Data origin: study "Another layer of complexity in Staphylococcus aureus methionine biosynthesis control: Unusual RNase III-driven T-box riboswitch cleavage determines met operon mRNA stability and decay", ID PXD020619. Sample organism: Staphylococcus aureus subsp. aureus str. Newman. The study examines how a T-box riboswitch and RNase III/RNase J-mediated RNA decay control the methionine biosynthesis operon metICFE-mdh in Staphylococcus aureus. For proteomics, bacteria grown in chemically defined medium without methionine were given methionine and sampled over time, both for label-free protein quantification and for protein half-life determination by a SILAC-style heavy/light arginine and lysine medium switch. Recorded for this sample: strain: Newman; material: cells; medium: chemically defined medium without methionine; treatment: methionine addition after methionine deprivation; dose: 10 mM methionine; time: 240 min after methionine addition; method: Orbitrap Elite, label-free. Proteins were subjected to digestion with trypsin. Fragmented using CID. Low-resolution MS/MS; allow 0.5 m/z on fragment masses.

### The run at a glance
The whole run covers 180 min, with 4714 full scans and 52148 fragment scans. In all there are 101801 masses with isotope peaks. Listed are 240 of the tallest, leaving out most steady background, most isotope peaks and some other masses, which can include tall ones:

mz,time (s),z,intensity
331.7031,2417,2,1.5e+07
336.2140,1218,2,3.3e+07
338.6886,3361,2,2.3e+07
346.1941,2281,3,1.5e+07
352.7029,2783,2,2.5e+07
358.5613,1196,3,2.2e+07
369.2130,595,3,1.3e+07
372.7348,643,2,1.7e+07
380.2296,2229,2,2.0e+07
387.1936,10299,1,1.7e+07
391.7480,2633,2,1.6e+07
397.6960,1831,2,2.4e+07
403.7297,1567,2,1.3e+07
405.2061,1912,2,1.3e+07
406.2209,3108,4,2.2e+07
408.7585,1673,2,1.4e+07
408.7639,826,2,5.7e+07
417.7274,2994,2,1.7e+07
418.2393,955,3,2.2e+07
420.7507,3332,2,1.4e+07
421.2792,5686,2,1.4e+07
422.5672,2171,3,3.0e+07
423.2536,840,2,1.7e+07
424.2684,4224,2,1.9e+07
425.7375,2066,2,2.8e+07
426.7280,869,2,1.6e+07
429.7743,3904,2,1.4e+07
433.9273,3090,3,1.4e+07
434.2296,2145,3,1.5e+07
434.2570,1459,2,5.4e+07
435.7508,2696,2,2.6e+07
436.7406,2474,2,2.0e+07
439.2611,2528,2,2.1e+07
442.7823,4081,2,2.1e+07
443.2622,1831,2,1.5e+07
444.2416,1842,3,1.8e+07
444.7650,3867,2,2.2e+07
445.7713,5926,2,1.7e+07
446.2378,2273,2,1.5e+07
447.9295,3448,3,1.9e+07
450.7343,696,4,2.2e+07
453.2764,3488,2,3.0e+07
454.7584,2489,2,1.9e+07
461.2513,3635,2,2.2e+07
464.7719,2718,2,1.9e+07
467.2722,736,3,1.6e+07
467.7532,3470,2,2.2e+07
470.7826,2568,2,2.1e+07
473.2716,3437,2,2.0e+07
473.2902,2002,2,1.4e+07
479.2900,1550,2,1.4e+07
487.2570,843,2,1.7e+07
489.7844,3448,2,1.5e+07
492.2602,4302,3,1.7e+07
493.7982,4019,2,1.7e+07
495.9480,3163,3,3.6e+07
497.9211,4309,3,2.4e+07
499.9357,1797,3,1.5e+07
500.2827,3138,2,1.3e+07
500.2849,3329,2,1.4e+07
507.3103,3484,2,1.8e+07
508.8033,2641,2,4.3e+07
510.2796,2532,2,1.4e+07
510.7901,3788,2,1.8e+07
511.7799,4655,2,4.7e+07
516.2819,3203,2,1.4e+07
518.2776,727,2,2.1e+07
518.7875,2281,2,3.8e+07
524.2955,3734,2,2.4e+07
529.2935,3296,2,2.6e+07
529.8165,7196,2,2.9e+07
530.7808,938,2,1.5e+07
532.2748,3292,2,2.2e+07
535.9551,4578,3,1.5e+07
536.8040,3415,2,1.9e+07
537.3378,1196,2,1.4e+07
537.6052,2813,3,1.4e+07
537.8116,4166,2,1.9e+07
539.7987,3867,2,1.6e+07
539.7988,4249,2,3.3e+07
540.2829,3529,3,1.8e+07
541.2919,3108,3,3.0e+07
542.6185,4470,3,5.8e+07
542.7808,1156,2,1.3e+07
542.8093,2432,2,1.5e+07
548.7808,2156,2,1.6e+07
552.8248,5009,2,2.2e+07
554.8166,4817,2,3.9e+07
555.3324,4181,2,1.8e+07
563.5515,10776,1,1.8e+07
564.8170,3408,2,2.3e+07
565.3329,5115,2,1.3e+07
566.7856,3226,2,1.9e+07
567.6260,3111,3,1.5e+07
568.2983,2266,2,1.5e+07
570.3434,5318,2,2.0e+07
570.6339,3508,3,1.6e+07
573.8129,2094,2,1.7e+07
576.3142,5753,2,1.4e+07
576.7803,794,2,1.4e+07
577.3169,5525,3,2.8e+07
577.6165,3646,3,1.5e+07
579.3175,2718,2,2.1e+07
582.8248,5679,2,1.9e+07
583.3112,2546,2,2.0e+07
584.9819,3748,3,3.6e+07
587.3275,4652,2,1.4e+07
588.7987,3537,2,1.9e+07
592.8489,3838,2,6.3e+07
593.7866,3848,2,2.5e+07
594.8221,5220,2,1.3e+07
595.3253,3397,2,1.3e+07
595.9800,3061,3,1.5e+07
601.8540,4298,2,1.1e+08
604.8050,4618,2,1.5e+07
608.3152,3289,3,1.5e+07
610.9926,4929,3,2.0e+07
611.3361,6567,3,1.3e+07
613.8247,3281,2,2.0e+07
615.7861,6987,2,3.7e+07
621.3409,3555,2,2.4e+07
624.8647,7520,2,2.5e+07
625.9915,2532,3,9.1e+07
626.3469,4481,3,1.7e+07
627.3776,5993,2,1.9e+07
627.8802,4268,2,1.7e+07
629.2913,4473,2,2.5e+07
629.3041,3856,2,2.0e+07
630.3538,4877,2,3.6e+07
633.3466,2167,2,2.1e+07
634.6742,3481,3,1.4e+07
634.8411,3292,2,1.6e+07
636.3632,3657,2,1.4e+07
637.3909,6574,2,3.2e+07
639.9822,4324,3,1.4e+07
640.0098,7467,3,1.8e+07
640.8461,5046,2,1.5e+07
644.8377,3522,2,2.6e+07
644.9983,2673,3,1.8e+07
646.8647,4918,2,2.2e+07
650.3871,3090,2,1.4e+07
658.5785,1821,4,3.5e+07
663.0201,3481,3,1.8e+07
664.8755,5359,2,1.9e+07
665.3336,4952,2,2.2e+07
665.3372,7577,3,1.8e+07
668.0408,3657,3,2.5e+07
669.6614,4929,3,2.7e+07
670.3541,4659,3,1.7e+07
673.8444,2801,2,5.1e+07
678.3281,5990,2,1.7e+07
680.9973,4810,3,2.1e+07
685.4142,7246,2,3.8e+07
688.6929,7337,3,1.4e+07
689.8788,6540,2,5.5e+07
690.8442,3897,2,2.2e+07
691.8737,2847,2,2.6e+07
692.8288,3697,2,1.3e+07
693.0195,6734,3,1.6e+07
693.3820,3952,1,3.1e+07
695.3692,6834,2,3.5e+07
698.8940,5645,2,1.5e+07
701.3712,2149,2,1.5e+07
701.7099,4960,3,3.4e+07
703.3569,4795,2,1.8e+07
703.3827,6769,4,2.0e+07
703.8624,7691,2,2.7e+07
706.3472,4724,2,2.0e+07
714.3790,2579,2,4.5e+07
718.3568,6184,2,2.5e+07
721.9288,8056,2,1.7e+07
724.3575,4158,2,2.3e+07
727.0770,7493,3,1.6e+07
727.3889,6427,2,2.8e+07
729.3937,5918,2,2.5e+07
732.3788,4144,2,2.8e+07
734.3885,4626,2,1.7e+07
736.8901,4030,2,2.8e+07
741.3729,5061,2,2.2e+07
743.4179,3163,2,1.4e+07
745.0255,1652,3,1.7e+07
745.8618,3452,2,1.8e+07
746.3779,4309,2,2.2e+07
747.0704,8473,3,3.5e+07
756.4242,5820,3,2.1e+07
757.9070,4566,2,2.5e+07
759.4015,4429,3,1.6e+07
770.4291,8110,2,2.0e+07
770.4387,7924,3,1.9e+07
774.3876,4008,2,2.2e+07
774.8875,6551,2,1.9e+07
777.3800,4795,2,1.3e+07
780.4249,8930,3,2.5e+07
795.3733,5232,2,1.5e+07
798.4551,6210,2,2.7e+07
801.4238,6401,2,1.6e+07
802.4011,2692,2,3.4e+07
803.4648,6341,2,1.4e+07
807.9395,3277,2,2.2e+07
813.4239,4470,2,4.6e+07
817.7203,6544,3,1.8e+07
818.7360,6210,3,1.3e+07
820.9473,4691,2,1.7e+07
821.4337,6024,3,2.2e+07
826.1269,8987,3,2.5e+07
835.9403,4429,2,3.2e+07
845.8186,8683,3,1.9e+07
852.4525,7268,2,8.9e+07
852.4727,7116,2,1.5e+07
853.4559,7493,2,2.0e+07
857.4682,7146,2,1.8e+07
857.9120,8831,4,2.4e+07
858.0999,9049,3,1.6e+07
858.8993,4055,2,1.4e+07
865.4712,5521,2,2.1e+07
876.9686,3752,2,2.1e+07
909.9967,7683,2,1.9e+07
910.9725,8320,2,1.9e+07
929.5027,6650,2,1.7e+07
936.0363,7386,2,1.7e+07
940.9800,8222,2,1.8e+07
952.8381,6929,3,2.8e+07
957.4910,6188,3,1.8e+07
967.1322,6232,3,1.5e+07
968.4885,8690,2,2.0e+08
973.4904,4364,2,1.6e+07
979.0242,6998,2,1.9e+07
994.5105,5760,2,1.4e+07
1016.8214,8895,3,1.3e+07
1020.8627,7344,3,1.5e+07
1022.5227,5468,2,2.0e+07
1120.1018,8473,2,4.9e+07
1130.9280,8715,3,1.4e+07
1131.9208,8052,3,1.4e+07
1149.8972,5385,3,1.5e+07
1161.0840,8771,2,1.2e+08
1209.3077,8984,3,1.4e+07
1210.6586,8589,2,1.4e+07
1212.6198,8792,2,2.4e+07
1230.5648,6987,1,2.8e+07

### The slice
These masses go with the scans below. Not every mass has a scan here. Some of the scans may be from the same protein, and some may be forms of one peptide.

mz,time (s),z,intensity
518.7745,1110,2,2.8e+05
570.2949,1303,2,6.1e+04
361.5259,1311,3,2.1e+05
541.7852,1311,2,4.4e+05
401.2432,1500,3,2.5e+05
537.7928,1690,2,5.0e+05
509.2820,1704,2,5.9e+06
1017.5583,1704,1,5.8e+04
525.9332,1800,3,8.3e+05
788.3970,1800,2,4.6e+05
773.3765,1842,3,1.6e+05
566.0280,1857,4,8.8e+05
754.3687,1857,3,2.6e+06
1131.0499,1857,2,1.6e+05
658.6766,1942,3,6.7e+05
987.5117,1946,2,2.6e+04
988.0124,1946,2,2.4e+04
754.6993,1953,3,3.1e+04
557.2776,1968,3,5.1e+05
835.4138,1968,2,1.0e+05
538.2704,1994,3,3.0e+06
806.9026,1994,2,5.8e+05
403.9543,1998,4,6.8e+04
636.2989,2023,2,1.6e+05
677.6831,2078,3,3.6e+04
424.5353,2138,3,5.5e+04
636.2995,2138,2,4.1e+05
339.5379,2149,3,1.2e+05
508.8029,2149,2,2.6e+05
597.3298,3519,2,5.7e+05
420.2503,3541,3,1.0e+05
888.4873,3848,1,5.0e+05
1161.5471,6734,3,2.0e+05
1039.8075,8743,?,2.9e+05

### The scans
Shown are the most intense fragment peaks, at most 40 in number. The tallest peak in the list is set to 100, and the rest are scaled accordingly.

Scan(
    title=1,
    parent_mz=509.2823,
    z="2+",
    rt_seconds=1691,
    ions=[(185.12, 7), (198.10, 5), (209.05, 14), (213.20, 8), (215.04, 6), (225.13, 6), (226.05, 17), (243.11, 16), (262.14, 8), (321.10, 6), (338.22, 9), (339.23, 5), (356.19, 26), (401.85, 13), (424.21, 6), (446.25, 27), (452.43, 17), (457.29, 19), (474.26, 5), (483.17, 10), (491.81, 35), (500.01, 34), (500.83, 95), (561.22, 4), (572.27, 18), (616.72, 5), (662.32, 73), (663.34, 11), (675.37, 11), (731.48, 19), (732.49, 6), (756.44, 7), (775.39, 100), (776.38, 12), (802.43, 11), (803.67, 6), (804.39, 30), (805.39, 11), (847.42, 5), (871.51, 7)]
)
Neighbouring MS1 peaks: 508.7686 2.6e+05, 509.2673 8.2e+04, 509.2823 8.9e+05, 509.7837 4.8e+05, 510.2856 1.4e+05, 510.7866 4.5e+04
Marked peaks: 262.14 = y2; 446.25 = y4; 561.22 = y5; 662.32 = y6; 775.39 = y7; 452.43 = y8(2+); 243.11 = b2; 356.19 = b3; 457.29 = b4; 572.27 = b5; 756.44 = b7; 871.51 = b8; 225.13 = b2-H2O; 226.05 = b2-NH3; 338.22 = b3-H2O; 215.04 = a2; 500.01 = p-H2O(2+); 663.34 = y6 13C; 776.38 = y7 13C
Leading candidate: NKITDAIDK
Assignment confidence: secure
From: UPF0337 protein SAV1625 (SAV1625, Q99TM4)

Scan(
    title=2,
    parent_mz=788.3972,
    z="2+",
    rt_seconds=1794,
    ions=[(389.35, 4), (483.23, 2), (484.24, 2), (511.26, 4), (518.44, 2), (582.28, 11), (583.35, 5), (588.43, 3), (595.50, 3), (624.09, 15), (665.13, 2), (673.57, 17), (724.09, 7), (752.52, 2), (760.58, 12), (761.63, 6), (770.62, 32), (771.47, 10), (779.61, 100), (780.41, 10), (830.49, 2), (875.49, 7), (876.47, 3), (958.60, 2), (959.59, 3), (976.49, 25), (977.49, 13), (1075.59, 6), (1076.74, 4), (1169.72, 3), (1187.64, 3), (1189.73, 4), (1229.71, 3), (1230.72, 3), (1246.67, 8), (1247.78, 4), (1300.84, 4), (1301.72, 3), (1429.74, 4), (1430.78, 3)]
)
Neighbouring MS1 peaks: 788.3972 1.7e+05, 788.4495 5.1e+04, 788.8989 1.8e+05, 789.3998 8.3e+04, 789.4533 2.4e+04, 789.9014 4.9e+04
Marked peaks: 389.35 = y3; 518.44 = y4; 760.58 = y6; 875.49 = y7; 976.49 = y8; 1075.59 = y9; 1189.73 = y10; 595.50 = y10(2+); 1246.67 = y11; 624.09 = y11(2+); 673.57 = y12(2+); 724.09 = y13(2+); 1187.64 = b11; 1300.84 = b12; 958.60 = y8-H2O; 959.59 = y8-NH3; 1229.71 = y11-NH3; 483.23 = b5-H2O; 582.28 = b6-H2O; 1169.72 = b11-H2O; 779.61 = p-H2O(2+); 761.63 = y6 13C; 876.47 = y7 13C; 977.49 = y8 13C; 1076.74 = y9 13C; 1230.72 = y11-NH3 13C; 1247.78 = y11 13C; 1301.72 = b12 13C
Leading candidate: ETVGNVTDNKELEK
Assignment confidence: secure
From: UPF0337 protein SAV1625 (SAV1625, Q99TM4)

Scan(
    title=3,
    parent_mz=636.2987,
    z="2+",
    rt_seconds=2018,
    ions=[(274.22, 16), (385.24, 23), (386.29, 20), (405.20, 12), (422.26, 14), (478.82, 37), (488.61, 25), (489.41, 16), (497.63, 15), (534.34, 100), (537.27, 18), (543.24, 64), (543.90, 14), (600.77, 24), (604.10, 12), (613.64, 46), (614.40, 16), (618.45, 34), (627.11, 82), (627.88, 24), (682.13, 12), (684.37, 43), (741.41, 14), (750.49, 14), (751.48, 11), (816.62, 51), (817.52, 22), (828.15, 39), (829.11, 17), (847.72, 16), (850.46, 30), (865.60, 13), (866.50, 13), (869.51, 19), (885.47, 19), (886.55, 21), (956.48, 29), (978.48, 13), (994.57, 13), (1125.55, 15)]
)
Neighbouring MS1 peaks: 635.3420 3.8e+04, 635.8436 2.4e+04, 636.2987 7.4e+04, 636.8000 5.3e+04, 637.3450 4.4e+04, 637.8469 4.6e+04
Marked peaks: 422.26 = y3; 537.27 = y4; 684.37 = y5; 869.51 = y6; 956.48 = y7; 478.82 = y7(2+); 543.24 = y8(2+); 600.77 = y9(2+); 850.46 = b7; 978.48 = b8; 1125.55 = b9; 405.20 = y3-NH3; 534.34 = y8-H2O(2+); 385.24 = b4-H2O; 627.11 = p-H2O(2+)
Leading candidate: ADESK(+57.02)FDQFK
Assignment confidence: favoured
From: UPF0337 protein SAV1625 (SAV1625, Q99TM4), if the peptide is right

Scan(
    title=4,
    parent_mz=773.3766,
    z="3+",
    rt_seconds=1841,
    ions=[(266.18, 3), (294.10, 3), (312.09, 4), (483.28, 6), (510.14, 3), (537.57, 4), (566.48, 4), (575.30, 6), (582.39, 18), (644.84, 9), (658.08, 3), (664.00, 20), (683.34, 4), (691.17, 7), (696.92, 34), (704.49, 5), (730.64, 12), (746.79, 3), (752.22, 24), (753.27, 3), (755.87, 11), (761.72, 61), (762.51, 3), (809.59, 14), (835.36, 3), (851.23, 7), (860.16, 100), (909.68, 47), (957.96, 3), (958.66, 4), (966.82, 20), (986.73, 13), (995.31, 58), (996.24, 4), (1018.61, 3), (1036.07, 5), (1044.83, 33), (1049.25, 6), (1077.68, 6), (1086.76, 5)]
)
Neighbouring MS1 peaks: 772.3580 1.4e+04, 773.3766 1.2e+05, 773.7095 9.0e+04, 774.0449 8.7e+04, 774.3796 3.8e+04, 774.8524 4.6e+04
Marked peaks: 575.30 = y5; 704.49 = y6; 1018.61 = y8; 566.48 = y9(2+); 752.22 = y12(2+); 809.59 = y13(2+); 860.16 = y14(2+); 909.68 = y15(2+); 966.82 = y16(2+); 644.84 = y16(3+); 995.31 = y17(2+); 664.00 = y17(3+); 1044.83 = y18(2+); 696.92 = y18(3+); 730.64 = y19(3+); 312.09 = b3-H2O; 483.28 = b5-H2O; 683.34 = b7-H2O; 1077.68 = b19-H2O(2+); 582.39 = b6-H2O or b15(3+)
Leading candidate: ETVGNVTDNKELEK(+57.02)EGQQDK
Assignment confidence: uncertain
Alternative assignments: ETVGNVTDNKELE(+57.02)KEGQQDK (outside chance); ETVGNVTDNK(+57.02)ELEKEGQQDK (outside chance)
From: UPF0337 protein SAV1625 (SAV1625, Q99TM4), if the peptide is right

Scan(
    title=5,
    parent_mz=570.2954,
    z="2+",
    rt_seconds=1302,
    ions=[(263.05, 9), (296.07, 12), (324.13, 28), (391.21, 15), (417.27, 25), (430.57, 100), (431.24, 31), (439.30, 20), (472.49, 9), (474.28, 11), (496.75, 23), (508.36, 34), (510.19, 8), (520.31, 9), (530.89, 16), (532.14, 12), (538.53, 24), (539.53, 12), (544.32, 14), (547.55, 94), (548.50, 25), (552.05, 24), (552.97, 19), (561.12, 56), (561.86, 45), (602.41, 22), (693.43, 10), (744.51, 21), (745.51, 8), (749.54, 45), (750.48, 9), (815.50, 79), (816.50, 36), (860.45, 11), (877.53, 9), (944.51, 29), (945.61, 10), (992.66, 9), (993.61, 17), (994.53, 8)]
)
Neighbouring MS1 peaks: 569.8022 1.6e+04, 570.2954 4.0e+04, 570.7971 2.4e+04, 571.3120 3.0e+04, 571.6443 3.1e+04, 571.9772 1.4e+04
Marked peaks: 417.27 = y4; 602.41 = y5; 749.54 = y6; 877.53 = y7; 992.66 = y8; 263.05 = b2; 391.21 = b3; 993.61 = b8; 520.31 = b4-H2O; 561.12 = p-H2O(2+); 750.48 = y6 13C; 994.53 = b8 13C
Leading candidate: FDQFK(+57.02)GNVK
Assignment confidence: favoured
From: UPF0337 protein SAV1625 (SAV1625, Q99TM4), if the peptide is right

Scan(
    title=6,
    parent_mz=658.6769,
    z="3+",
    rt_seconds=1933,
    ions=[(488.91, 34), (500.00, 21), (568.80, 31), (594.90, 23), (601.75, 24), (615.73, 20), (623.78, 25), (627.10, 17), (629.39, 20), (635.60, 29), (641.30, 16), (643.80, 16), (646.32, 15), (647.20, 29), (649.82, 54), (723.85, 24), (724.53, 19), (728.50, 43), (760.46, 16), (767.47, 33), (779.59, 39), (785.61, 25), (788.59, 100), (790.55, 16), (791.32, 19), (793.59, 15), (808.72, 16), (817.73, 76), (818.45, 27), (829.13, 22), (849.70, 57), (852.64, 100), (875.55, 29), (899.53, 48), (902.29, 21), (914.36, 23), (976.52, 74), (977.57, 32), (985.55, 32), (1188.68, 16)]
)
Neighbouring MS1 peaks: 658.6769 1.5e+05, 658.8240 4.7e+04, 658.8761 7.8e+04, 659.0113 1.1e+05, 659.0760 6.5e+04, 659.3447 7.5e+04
Compared with scan 2, this peptide measures about 398.23 Da heavier. Recurring here: that scan's y6, y7, y8, y11(2+) and y13(2+).
Marked peaks: 646.32 = y5; 760.46 = y6; 875.55 = y7; 976.52 = y8; 488.91 = y8(2+); 623.78 = y11(2+); 723.85 = y13(2+); 788.59 = y14(2+); 852.64 = y15(2+); 568.80 = y15(3+); 902.29 = y16(2+); 601.75 = y16(3+); 629.39 = b6; 728.50 = b7; 785.61 = b8; 899.53 = b9; 500.00 = b10(2+); 793.59 = b15(2+); 767.47 = b8-H2O; 977.57 = y8 13C
Leading candidate: GNVKETVGNVTDNKELEK
Assignment confidence: secure
From: UPF0337 protein SAV1625 (SAV1625, Q99TM4)

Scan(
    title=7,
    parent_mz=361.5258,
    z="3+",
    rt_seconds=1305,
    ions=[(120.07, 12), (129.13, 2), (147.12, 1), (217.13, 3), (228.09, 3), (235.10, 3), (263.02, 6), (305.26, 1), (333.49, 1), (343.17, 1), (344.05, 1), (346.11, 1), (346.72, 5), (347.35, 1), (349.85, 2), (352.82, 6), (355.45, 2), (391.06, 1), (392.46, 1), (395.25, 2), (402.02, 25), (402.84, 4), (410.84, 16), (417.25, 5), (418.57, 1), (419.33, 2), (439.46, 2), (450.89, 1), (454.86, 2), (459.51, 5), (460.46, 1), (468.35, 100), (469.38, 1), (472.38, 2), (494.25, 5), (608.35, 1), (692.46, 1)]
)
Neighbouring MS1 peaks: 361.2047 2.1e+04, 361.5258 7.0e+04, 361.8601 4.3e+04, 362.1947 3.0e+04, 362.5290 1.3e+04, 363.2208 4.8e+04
Marked peaks: 417.25 = y4; 346.72 = y6(2+); 468.35 = y8(2+); 263.02 = b2; 228.09 = y2-H2O; 235.10 = a2; 402.02 = y7-H2O(2+) or y7-NH3(2+); 120.07 = immonium F
Leading candidate: FDQFKGNVK
Assignment confidence: secure
From: UPF0337 protein SAV1625 (SAV1625, Q99TM4)

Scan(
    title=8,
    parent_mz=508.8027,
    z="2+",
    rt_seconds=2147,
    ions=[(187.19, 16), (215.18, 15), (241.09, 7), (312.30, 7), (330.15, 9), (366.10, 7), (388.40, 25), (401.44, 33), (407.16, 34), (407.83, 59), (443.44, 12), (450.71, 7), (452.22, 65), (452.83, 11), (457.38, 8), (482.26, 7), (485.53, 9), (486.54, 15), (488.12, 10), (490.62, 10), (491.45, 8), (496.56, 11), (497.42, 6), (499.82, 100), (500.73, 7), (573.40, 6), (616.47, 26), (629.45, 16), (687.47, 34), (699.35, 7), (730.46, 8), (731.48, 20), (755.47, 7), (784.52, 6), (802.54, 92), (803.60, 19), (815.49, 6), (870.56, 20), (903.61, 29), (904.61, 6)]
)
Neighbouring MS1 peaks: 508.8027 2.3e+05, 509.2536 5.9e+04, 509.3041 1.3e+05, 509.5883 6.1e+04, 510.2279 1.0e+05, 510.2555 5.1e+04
Marked peaks: 388.40 = y3; 616.47 = y5; 687.47 = y6; 802.54 = y7; 903.61 = y8; 452.22 = y8(2+); 215.18 = b2; 330.15 = b3; 629.45 = b6; 870.56 = b8; 784.52 = y7-H2O; 443.44 = y8-H2O(2+); 312.30 = b3-H2O; 187.19 = a2; 499.82 = p-H2O(2+); 803.60 = y7 13C; 904.61 = y8 13C
Leading candidate: ITDAIDKLK
Assignment confidence: secure
From: UPF0337 protein SAV1625 (SAV1625, Q99TM4)

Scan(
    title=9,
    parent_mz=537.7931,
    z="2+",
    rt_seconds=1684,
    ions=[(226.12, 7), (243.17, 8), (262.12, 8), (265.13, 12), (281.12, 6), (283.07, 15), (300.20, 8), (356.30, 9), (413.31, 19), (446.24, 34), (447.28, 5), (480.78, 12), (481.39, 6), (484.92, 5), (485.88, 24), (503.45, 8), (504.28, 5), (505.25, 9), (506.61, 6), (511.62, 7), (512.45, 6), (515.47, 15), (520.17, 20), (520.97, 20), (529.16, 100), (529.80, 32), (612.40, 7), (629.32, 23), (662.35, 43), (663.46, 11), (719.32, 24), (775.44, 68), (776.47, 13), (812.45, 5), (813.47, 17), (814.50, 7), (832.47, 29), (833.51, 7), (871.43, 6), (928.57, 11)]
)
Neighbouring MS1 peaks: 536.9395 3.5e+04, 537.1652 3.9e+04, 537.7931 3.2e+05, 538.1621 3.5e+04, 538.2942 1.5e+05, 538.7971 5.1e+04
Marked peaks: 262.12 = y2; 446.24 = y4; 281.12 = y5(2+); 662.35 = y6; 775.44 = y7; 480.78 = y8(2+); 300.20 = b2; 413.31 = b3; 629.32 = b5; 813.47 = b7; 928.57 = b8; 283.07 = b2-NH3; 612.40 = b5-NH3; 529.16 = p-H2O(2+); 447.28 = y4 13C; 663.46 = y6 13C; 776.47 = y7 13C; 814.50 = b7 13C
Leading candidate: NK(+57.02)ITDAIDK
Assignment confidence: uncertain
Alternative assignments: NKITD(+57.02)AIDK (outside chance); (+57.02)-NKITDAIDK (outside chance)
From: UPF0337 protein SAV1625 (SAV1625, Q99TM4), if the peptide is right

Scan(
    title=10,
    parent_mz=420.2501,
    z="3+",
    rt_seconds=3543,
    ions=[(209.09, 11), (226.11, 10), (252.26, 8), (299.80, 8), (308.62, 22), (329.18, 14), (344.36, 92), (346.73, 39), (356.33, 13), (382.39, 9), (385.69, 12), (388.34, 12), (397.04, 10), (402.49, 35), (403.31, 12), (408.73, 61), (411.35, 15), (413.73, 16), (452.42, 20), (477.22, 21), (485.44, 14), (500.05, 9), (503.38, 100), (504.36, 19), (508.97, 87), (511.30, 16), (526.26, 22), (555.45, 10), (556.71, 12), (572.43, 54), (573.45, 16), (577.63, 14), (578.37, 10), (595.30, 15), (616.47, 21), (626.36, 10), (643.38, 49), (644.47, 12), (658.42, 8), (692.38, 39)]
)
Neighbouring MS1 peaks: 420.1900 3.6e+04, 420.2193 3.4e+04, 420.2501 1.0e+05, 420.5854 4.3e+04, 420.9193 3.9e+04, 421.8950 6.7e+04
Compared with scan 1, this peptide measures about 241.18 Da heavier. The peaks in common include scan 1's b3 and b5. Shifted by that mass: scan 1's y2 to 503.38 (y4 here).
Marked peaks: 388.34 = y3; 503.38 = y4; 252.26 = y4(2+); 616.47 = y5; 344.36 = y6(2+); 452.42 = y8(2+); 508.97 = y9(2+); 356.33 = b3; 572.43 = b5; 643.38 = b6; 299.80 = y5-H2O(2+); 504.36 = y4 13C; 573.45 = b5 13C; 644.47 = b6 13C
Leading candidate: NKITDAIDKLK
Assignment confidence: secure
From: UPF0337 protein SAV1625 (SAV1625, Q99TM4)

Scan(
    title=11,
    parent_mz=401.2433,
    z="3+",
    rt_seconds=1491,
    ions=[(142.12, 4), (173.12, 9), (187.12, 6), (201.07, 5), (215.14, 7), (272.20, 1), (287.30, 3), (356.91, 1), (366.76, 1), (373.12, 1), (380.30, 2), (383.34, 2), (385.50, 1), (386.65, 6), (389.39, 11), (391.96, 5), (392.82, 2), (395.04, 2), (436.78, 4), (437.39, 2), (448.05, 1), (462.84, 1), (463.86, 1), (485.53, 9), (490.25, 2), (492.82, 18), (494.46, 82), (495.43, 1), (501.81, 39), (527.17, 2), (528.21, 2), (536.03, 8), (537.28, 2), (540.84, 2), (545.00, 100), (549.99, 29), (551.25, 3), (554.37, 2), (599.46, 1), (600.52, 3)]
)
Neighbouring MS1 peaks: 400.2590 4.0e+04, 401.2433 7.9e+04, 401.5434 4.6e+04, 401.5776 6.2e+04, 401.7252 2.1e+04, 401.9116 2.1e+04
Marked peaks: 287.30 = y4(2+); 436.78 = y7(2+); 494.46 = y8(2+); 545.00 = y9(2+); 215.14 = b2; 485.53 = y8-H2O(2+); 536.03 = y9-H2O(2+); 187.12 = a2
Leading candidate: ITDAIDK(+57.02)LKK
Assignment confidence: uncertain
Alternative assignments: ITDAIDKLK(+57.02)K (outside chance)
From: UPF0337 protein SAV1625 (SAV1625, Q99TM4), if the peptide is right

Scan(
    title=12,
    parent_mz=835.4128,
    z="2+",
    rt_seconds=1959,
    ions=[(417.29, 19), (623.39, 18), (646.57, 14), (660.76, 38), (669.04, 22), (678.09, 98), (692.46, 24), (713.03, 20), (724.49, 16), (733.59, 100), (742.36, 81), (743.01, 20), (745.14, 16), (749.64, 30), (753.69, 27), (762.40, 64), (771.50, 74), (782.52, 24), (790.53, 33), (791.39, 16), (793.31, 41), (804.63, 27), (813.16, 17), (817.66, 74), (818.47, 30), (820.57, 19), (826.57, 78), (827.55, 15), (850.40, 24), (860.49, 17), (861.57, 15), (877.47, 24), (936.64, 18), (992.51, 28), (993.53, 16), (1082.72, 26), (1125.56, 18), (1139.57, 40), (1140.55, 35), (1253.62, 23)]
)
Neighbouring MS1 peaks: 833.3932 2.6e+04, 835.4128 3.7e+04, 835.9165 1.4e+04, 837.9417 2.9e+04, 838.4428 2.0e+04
Marked peaks: 417.29 = y4; 877.47 = y7; 992.51 = y8; 1139.57 = y9; 678.09 = y11(2+); 742.36 = y12(2+); 793.31 = b7; 1253.62 = b10; 713.03 = b12(2+); 762.40 = b13(2+); 860.49 = y7-NH3; 669.04 = y11-H2O(2+); 826.57 = p-H2O(2+); 993.53 = y8 13C; 1140.55 = y9 13C
Leading candidate: ADESKFDQFK(+57.02)GNVK
Assignment confidence: outside chance
Alternative assignments: ADESKFD(+57.02)QFKGNVK (outside chance)
From: UPF0337 protein SAV1625 (SAV1625, Q99TM4), if the peptide is right

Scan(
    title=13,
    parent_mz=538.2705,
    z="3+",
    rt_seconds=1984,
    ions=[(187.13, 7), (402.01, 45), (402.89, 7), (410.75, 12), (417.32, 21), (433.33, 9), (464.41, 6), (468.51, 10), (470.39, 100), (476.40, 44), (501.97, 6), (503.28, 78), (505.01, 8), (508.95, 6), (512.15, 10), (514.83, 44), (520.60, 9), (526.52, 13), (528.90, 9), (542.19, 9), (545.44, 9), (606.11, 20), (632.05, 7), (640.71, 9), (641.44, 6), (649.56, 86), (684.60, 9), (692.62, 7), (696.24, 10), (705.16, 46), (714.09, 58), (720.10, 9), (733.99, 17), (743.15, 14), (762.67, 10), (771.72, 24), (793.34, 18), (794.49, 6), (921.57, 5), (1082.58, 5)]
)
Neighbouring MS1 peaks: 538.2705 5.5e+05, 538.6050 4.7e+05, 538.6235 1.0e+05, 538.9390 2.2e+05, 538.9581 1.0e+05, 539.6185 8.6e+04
Compared with scan 7, the neutral mass is about 530.23 Da heavier. Shared peaks include scan 7's y4 and y8(2+). Moved by the same mass: that scan's b2 to 793.34 (b7 here).
Marked peaks: 417.32 = y4; 545.44 = y5; 692.62 = y6; 410.75 = y7(2+); 468.51 = y8(2+); 1082.58 = y9; 542.19 = y9(2+); 606.11 = y10(2+); 649.56 = y11(2+); 433.33 = y11(3+); 714.09 = y12(2+); 476.40 = y12(3+); 771.72 = y13(2+); 514.83 = y13(3+); 187.13 = b2; 793.34 = b7; 921.57 = b8; 684.60 = b12(2+); 733.99 = b13(2+); 705.16 = y12-H2O(2+); 762.67 = y13-H2O(2+); 503.28 = a5; 794.49 = b7 13C
Leading candidate: ADESKFDQFKGNVK
Assignment confidence: secure
From: UPF0337 protein SAV1625 (SAV1625, Q99TM4)

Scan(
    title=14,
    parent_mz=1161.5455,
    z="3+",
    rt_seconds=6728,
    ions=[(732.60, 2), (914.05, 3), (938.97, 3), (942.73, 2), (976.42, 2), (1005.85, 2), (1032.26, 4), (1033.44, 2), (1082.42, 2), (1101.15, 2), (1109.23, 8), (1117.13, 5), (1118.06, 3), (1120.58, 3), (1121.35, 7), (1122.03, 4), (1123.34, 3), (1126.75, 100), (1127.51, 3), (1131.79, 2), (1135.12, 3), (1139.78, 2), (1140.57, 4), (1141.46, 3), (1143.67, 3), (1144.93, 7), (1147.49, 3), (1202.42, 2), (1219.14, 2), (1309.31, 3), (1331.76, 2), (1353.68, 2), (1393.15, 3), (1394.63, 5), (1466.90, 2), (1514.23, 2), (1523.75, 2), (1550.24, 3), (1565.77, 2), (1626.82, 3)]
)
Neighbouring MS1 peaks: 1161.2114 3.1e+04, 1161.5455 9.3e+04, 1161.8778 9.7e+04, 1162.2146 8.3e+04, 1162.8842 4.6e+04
Marked peaks: no assignments
Leading candidate: not identified

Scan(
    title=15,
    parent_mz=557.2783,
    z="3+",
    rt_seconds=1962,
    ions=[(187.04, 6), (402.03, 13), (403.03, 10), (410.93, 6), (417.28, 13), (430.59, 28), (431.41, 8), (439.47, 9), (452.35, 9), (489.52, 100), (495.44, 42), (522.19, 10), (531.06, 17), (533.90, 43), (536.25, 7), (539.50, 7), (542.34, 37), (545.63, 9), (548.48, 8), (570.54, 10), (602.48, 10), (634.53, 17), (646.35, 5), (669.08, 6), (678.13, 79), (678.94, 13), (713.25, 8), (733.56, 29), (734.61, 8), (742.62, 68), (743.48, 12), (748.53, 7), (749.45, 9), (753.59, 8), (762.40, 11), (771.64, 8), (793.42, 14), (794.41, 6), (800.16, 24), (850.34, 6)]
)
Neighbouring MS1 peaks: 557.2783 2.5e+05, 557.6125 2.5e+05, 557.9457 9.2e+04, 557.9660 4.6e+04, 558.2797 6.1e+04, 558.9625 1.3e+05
Compared with scan 13, the neutral mass is about 57.02 Da heavier. Recurring here: scan 13's b2, b7 and y4. Shifted by that mass, divided by the ion's charge: scan 13's b13(2+) to 762.40, y5 to 602.48, y6 to 749.45, y7(2+) to 439.47, y9(2+) to 570.54.
Marked peaks: 417.28 = y4; 602.48 = y5; 749.45 = y6; 439.47 = y7(2+); 570.54 = y9(2+); 634.53 = y10(2+); 742.62 = y12(2+); 495.44 = y12(3+); 800.16 = y13(2+); 533.90 = y13(3+); 187.04 = b2; 531.06 = b5; 793.42 = b7; 762.40 = b13(2+); 669.08 = y11-H2O(2+); 733.56 = y12-H2O(2+); 753.59 = b13-H2O(2+); 452.35 = b8-H2O(2+) or y11(3+); 678.13 = y11(2+) or b6; 794.41 = b7 13C
Leading candidate: ADESKFDQFK(+57.02)GNVK
Assignment confidence: uncertain
Alternative assignments: ADESK(+57.02)FDQFKGNVK (outside chance)
From: UPF0337 protein SAV1625 (SAV1625, Q99TM4), if the peptide is right

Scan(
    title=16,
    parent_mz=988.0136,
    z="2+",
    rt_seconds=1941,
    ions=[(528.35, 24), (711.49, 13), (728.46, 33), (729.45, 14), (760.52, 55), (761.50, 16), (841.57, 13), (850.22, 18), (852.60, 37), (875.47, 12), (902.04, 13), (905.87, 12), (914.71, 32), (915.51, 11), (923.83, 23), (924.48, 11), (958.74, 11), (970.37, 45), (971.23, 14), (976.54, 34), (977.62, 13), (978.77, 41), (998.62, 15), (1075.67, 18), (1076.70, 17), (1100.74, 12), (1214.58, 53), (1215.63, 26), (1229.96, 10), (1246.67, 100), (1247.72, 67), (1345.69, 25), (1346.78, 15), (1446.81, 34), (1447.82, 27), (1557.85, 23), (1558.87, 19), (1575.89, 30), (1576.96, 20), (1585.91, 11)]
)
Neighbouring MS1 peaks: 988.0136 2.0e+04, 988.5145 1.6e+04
Marked peaks: 760.52 = y6; 875.47 = y7; 976.54 = y8; 1075.67 = y9; 1246.67 = y11; 1345.69 = y12; 1446.81 = y13; 1575.89 = y14; 852.60 = y15(2+); 902.04 = y16(2+); 528.35 = b5; 728.46 = b7; 998.62 = b10; 1214.58 = b12; 1585.91 = b15; 850.22 = b16(2+); 914.71 = b17(2+); 711.49 = b7-NH3; 1557.85 = y14-H2O or a15; 978.77 = p-H2O(2+); 729.45 = b7 13C; 761.50 = y6 13C; 977.62 = y8 13C; 1215.63 = b12 13C; 1247.72 = y11 13C; 1346.78 = y12 13C; 1447.82 = y13 13C; 1576.96 = y14 13C
Leading candidate: GNVKETVGNVTDNKELEK with an M+1 precursor
Assignment confidence: secure
From: UPF0337 protein SAV1625 (SAV1625, Q99TM4)

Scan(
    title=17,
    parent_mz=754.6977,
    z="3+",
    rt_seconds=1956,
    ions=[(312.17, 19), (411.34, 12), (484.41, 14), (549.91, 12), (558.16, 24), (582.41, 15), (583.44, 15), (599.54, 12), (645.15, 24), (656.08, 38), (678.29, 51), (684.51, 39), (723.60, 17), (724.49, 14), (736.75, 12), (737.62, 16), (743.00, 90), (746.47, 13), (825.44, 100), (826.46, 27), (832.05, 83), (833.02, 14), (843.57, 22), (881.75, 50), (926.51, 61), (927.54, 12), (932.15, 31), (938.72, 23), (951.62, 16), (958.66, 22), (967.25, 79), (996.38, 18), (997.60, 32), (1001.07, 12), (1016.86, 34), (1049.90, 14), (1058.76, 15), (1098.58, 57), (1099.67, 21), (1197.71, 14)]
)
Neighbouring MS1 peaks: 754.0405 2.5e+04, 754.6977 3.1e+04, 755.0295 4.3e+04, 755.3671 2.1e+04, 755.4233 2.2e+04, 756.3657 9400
Marked peaks: 832.05 = y14(2+); 881.75 = y15(2+); 938.72 = y16(2+); 967.25 = y17(2+); 645.15 = y17(3+); 1016.86 = y18(2+); 678.29 = y18(3+); 1001.07 = b18(2+); 558.16 = y5-H2O; 312.17 = b3-H2O
Leading candidate: ETVGNVTDNKELEKEGQQ(+0.98)DK
Assignment confidence: uncertain
Alternative assignments: ETVGNVTDNKELEKEGQ(+0.98)QDK (outside chance); ETVGNVTDN(+0.98)KELEKEGQQDK (outside chance)
From: UPF0337 protein SAV1625 (SAV1625, Q99TM4)

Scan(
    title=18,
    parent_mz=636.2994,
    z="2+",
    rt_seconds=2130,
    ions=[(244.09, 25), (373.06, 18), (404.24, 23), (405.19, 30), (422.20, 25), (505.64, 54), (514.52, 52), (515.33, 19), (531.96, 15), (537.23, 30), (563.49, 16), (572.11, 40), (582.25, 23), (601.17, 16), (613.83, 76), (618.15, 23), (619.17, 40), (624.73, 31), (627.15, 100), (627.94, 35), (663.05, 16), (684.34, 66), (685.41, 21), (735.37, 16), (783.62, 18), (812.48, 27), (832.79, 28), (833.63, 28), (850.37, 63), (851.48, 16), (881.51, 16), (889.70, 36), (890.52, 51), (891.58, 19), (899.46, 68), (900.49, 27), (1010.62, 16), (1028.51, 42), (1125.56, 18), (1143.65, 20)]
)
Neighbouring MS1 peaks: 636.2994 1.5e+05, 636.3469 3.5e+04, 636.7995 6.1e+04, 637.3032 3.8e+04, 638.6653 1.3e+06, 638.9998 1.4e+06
Marked peaks: 422.20 = y3; 537.23 = y4; 684.34 = y5; 812.48 = y6; 899.46 = y7; 1028.51 = y8; 1143.65 = y9; 244.09 = b2; 373.06 = b3; 735.37 = b6; 850.37 = b7; 404.24 = y3-H2O; 405.19 = y3-NH3; 881.51 = y7-H2O; 563.49 = b9(2+) or y9-H2O(2+); 1125.56 = b9 or y9-H2O; 627.15 = p-H2O(2+); 685.41 = y5 13C; 851.48 = b7 13C; 900.49 = y7 13C
Leading candidate: (+57.02)-ADESKFDQFK
Assignment confidence: probable
From: UPF0337 protein SAV1625 (SAV1625, Q99TM4)

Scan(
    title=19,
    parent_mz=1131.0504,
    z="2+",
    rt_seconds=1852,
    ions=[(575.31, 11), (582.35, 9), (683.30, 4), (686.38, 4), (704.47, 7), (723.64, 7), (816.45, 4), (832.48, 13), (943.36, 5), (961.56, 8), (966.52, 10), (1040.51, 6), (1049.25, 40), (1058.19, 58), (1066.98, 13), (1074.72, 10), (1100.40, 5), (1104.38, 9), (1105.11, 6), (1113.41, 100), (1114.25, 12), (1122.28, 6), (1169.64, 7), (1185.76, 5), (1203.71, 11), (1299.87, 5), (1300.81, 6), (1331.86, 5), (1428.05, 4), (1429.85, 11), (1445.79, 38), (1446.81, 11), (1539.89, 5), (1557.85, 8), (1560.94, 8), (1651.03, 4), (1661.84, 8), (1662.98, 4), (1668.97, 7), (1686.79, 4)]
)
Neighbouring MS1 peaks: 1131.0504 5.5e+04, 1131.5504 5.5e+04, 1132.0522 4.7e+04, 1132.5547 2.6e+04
Against scan 2, the neutral mass is about 685.31 Da heavier. Shared peaks include that scan's b12. Moved by the same mass: scan 2's y3 to 1074.72 (y9 here), y4 to 1203.71 (y10 here), y6 to 1445.79 (y12 here), y7 to 1560.94 (y13 here), y8 to 1661.84 (y14 here).
Marked peaks: 575.31 = y5; 704.47 = y6; 832.48 = y7; 961.56 = y8; 1074.72 = y9; 1203.71 = y10; 1331.86 = y11; 1445.79 = y12; 723.64 = y12(2+); 1560.94 = y13; 1661.84 = y14; 966.52 = y17(2+); 1066.98 = y19(2+); 816.45 = b8; 1300.81 = b12; 1429.85 = b13; 1557.85 = b14; 1686.79 = b15; 1058.19 = b19(2+); 686.38 = y6-H2O; 1185.76 = y10-H2O; 582.35 = b6-H2O; 683.30 = b7-H2O; 1040.51 = b10-H2O; 1169.64 = b11-H2O; 1539.89 = b14-H2O; 1668.97 = b15-H2O; 1049.25 = b19-H2O(2+); 1122.28 = p-H2O(2+); 1446.81 = y12 13C; 1662.98 = y14 13C
Leading candidate: ETVGNVTDNKELEKEGQQDK
Assignment confidence: secure
From: UPF0337 protein SAV1625 (SAV1625, Q99TM4)

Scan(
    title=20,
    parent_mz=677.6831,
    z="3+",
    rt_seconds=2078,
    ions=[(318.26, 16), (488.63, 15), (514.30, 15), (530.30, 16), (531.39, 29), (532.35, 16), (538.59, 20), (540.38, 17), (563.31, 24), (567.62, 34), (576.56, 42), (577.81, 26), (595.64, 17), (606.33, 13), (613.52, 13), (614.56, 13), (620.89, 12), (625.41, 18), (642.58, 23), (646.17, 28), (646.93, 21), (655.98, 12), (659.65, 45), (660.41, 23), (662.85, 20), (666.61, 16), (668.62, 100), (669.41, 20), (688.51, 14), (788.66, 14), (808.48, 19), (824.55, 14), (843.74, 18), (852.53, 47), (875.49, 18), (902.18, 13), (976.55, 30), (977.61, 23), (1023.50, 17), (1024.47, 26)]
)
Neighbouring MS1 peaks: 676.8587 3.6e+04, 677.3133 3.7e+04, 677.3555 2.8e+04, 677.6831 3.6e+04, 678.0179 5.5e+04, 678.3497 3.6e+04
Marked peaks: 875.49 = y7; 976.55 = y8; 538.59 = y9(2+); 595.64 = y10(2+); 788.66 = y14(2+); 852.53 = y15(2+); 902.18 = y16(2+); 824.55 = b8-H2O; 977.61 = y8 13C
Leading candidate: (+57.02)-GNVKETVGNVTDNKELEK
Assignment confidence: outside chance
From: UPF0337 protein SAV1625 (SAV1625, Q99TM4), if the peptide is right

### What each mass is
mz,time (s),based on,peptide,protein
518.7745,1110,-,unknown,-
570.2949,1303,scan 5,FDQFK(+57.02)GNVK (uncertain),"SAV1625, if the peptide is right"
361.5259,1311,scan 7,FDQFKGNVK,SAV1625
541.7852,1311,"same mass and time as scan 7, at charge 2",FDQFKGNVK,SAV1625
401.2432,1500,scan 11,ITDAIDK(+57.02)LKK (only a guess),"SAV1625, if the peptide is right"
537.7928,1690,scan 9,NK(+57.02)ITDAIDK (only a guess),"SAV1625, if the peptide is right"
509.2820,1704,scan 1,NKITDAIDK,SAV1625
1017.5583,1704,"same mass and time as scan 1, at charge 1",NKITDAIDK,SAV1625
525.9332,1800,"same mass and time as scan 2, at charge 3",ETVGNVTDNKELEK,SAV1625
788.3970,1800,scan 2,ETVGNVTDNKELEK,SAV1625
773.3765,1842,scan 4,ETVGNVTDNKELEK(+57.02)EGQQDK (only a guess),"SAV1625, if the peptide is right"
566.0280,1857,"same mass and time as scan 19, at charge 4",ETVGNVTDNKELEKEGQQDK,SAV1625
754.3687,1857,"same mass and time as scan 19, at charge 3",ETVGNVTDNKELEKEGQQDK,SAV1625
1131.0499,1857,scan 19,ETVGNVTDNKELEKEGQQDK,SAV1625
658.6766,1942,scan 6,GNVKETVGNVTDNKELEK,SAV1625
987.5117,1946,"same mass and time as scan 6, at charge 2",GNVKETVGNVTDNKELEK,SAV1625
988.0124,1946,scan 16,GNVKETVGNVTDNKELEK with an M+1 precursor,SAV1625
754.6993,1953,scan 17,ETVGNVTDNKELEKEGQQ(+0.98)DK (site uncertain),SAV1625
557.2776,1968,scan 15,ADESKFDQFK(+57.02)GNVK (uncertain),"SAV1625, if the peptide is right"
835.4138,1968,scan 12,ADESKFDQFK(+57.02)GNVK (only a guess),"SAV1625, if the peptide is right"
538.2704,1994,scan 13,ADESKFDQFKGNVK,SAV1625
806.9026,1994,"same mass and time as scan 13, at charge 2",ADESKFDQFKGNVK,SAV1625
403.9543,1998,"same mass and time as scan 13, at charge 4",ADESKFDQFKGNVK,SAV1625
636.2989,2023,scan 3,ADESK(+57.02)FDQFK (uncertain),"SAV1625, if the peptide is right"
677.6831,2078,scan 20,(+57.02)-GNVKETVGNVTDNKELEK (only a guess),"SAV1625, if the peptide is right"
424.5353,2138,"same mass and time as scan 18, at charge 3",(+57.02)-ADESKFDQFK,SAV1625
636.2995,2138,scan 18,(+57.02)-ADESKFDQFK,SAV1625
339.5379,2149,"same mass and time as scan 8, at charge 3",ITDAIDKLK,SAV1625
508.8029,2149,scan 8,ITDAIDKLK,SAV1625
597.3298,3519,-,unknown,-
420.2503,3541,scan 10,NKITDAIDKLK,SAV1625
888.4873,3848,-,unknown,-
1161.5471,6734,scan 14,unknown,-
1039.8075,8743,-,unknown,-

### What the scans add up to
- Scans 1, 2, 6, 7, 8, 10, 13, 16, 17, 18 and 19: 9 peptides of UPF0337 protein SAV1625 (SAV1625, Q99TM4). These scans cover residues 2-35 and 49-59 of its 60 residues. Scans 3, 4, 5, 9, 11, 12, 15 and 20 may belong here too.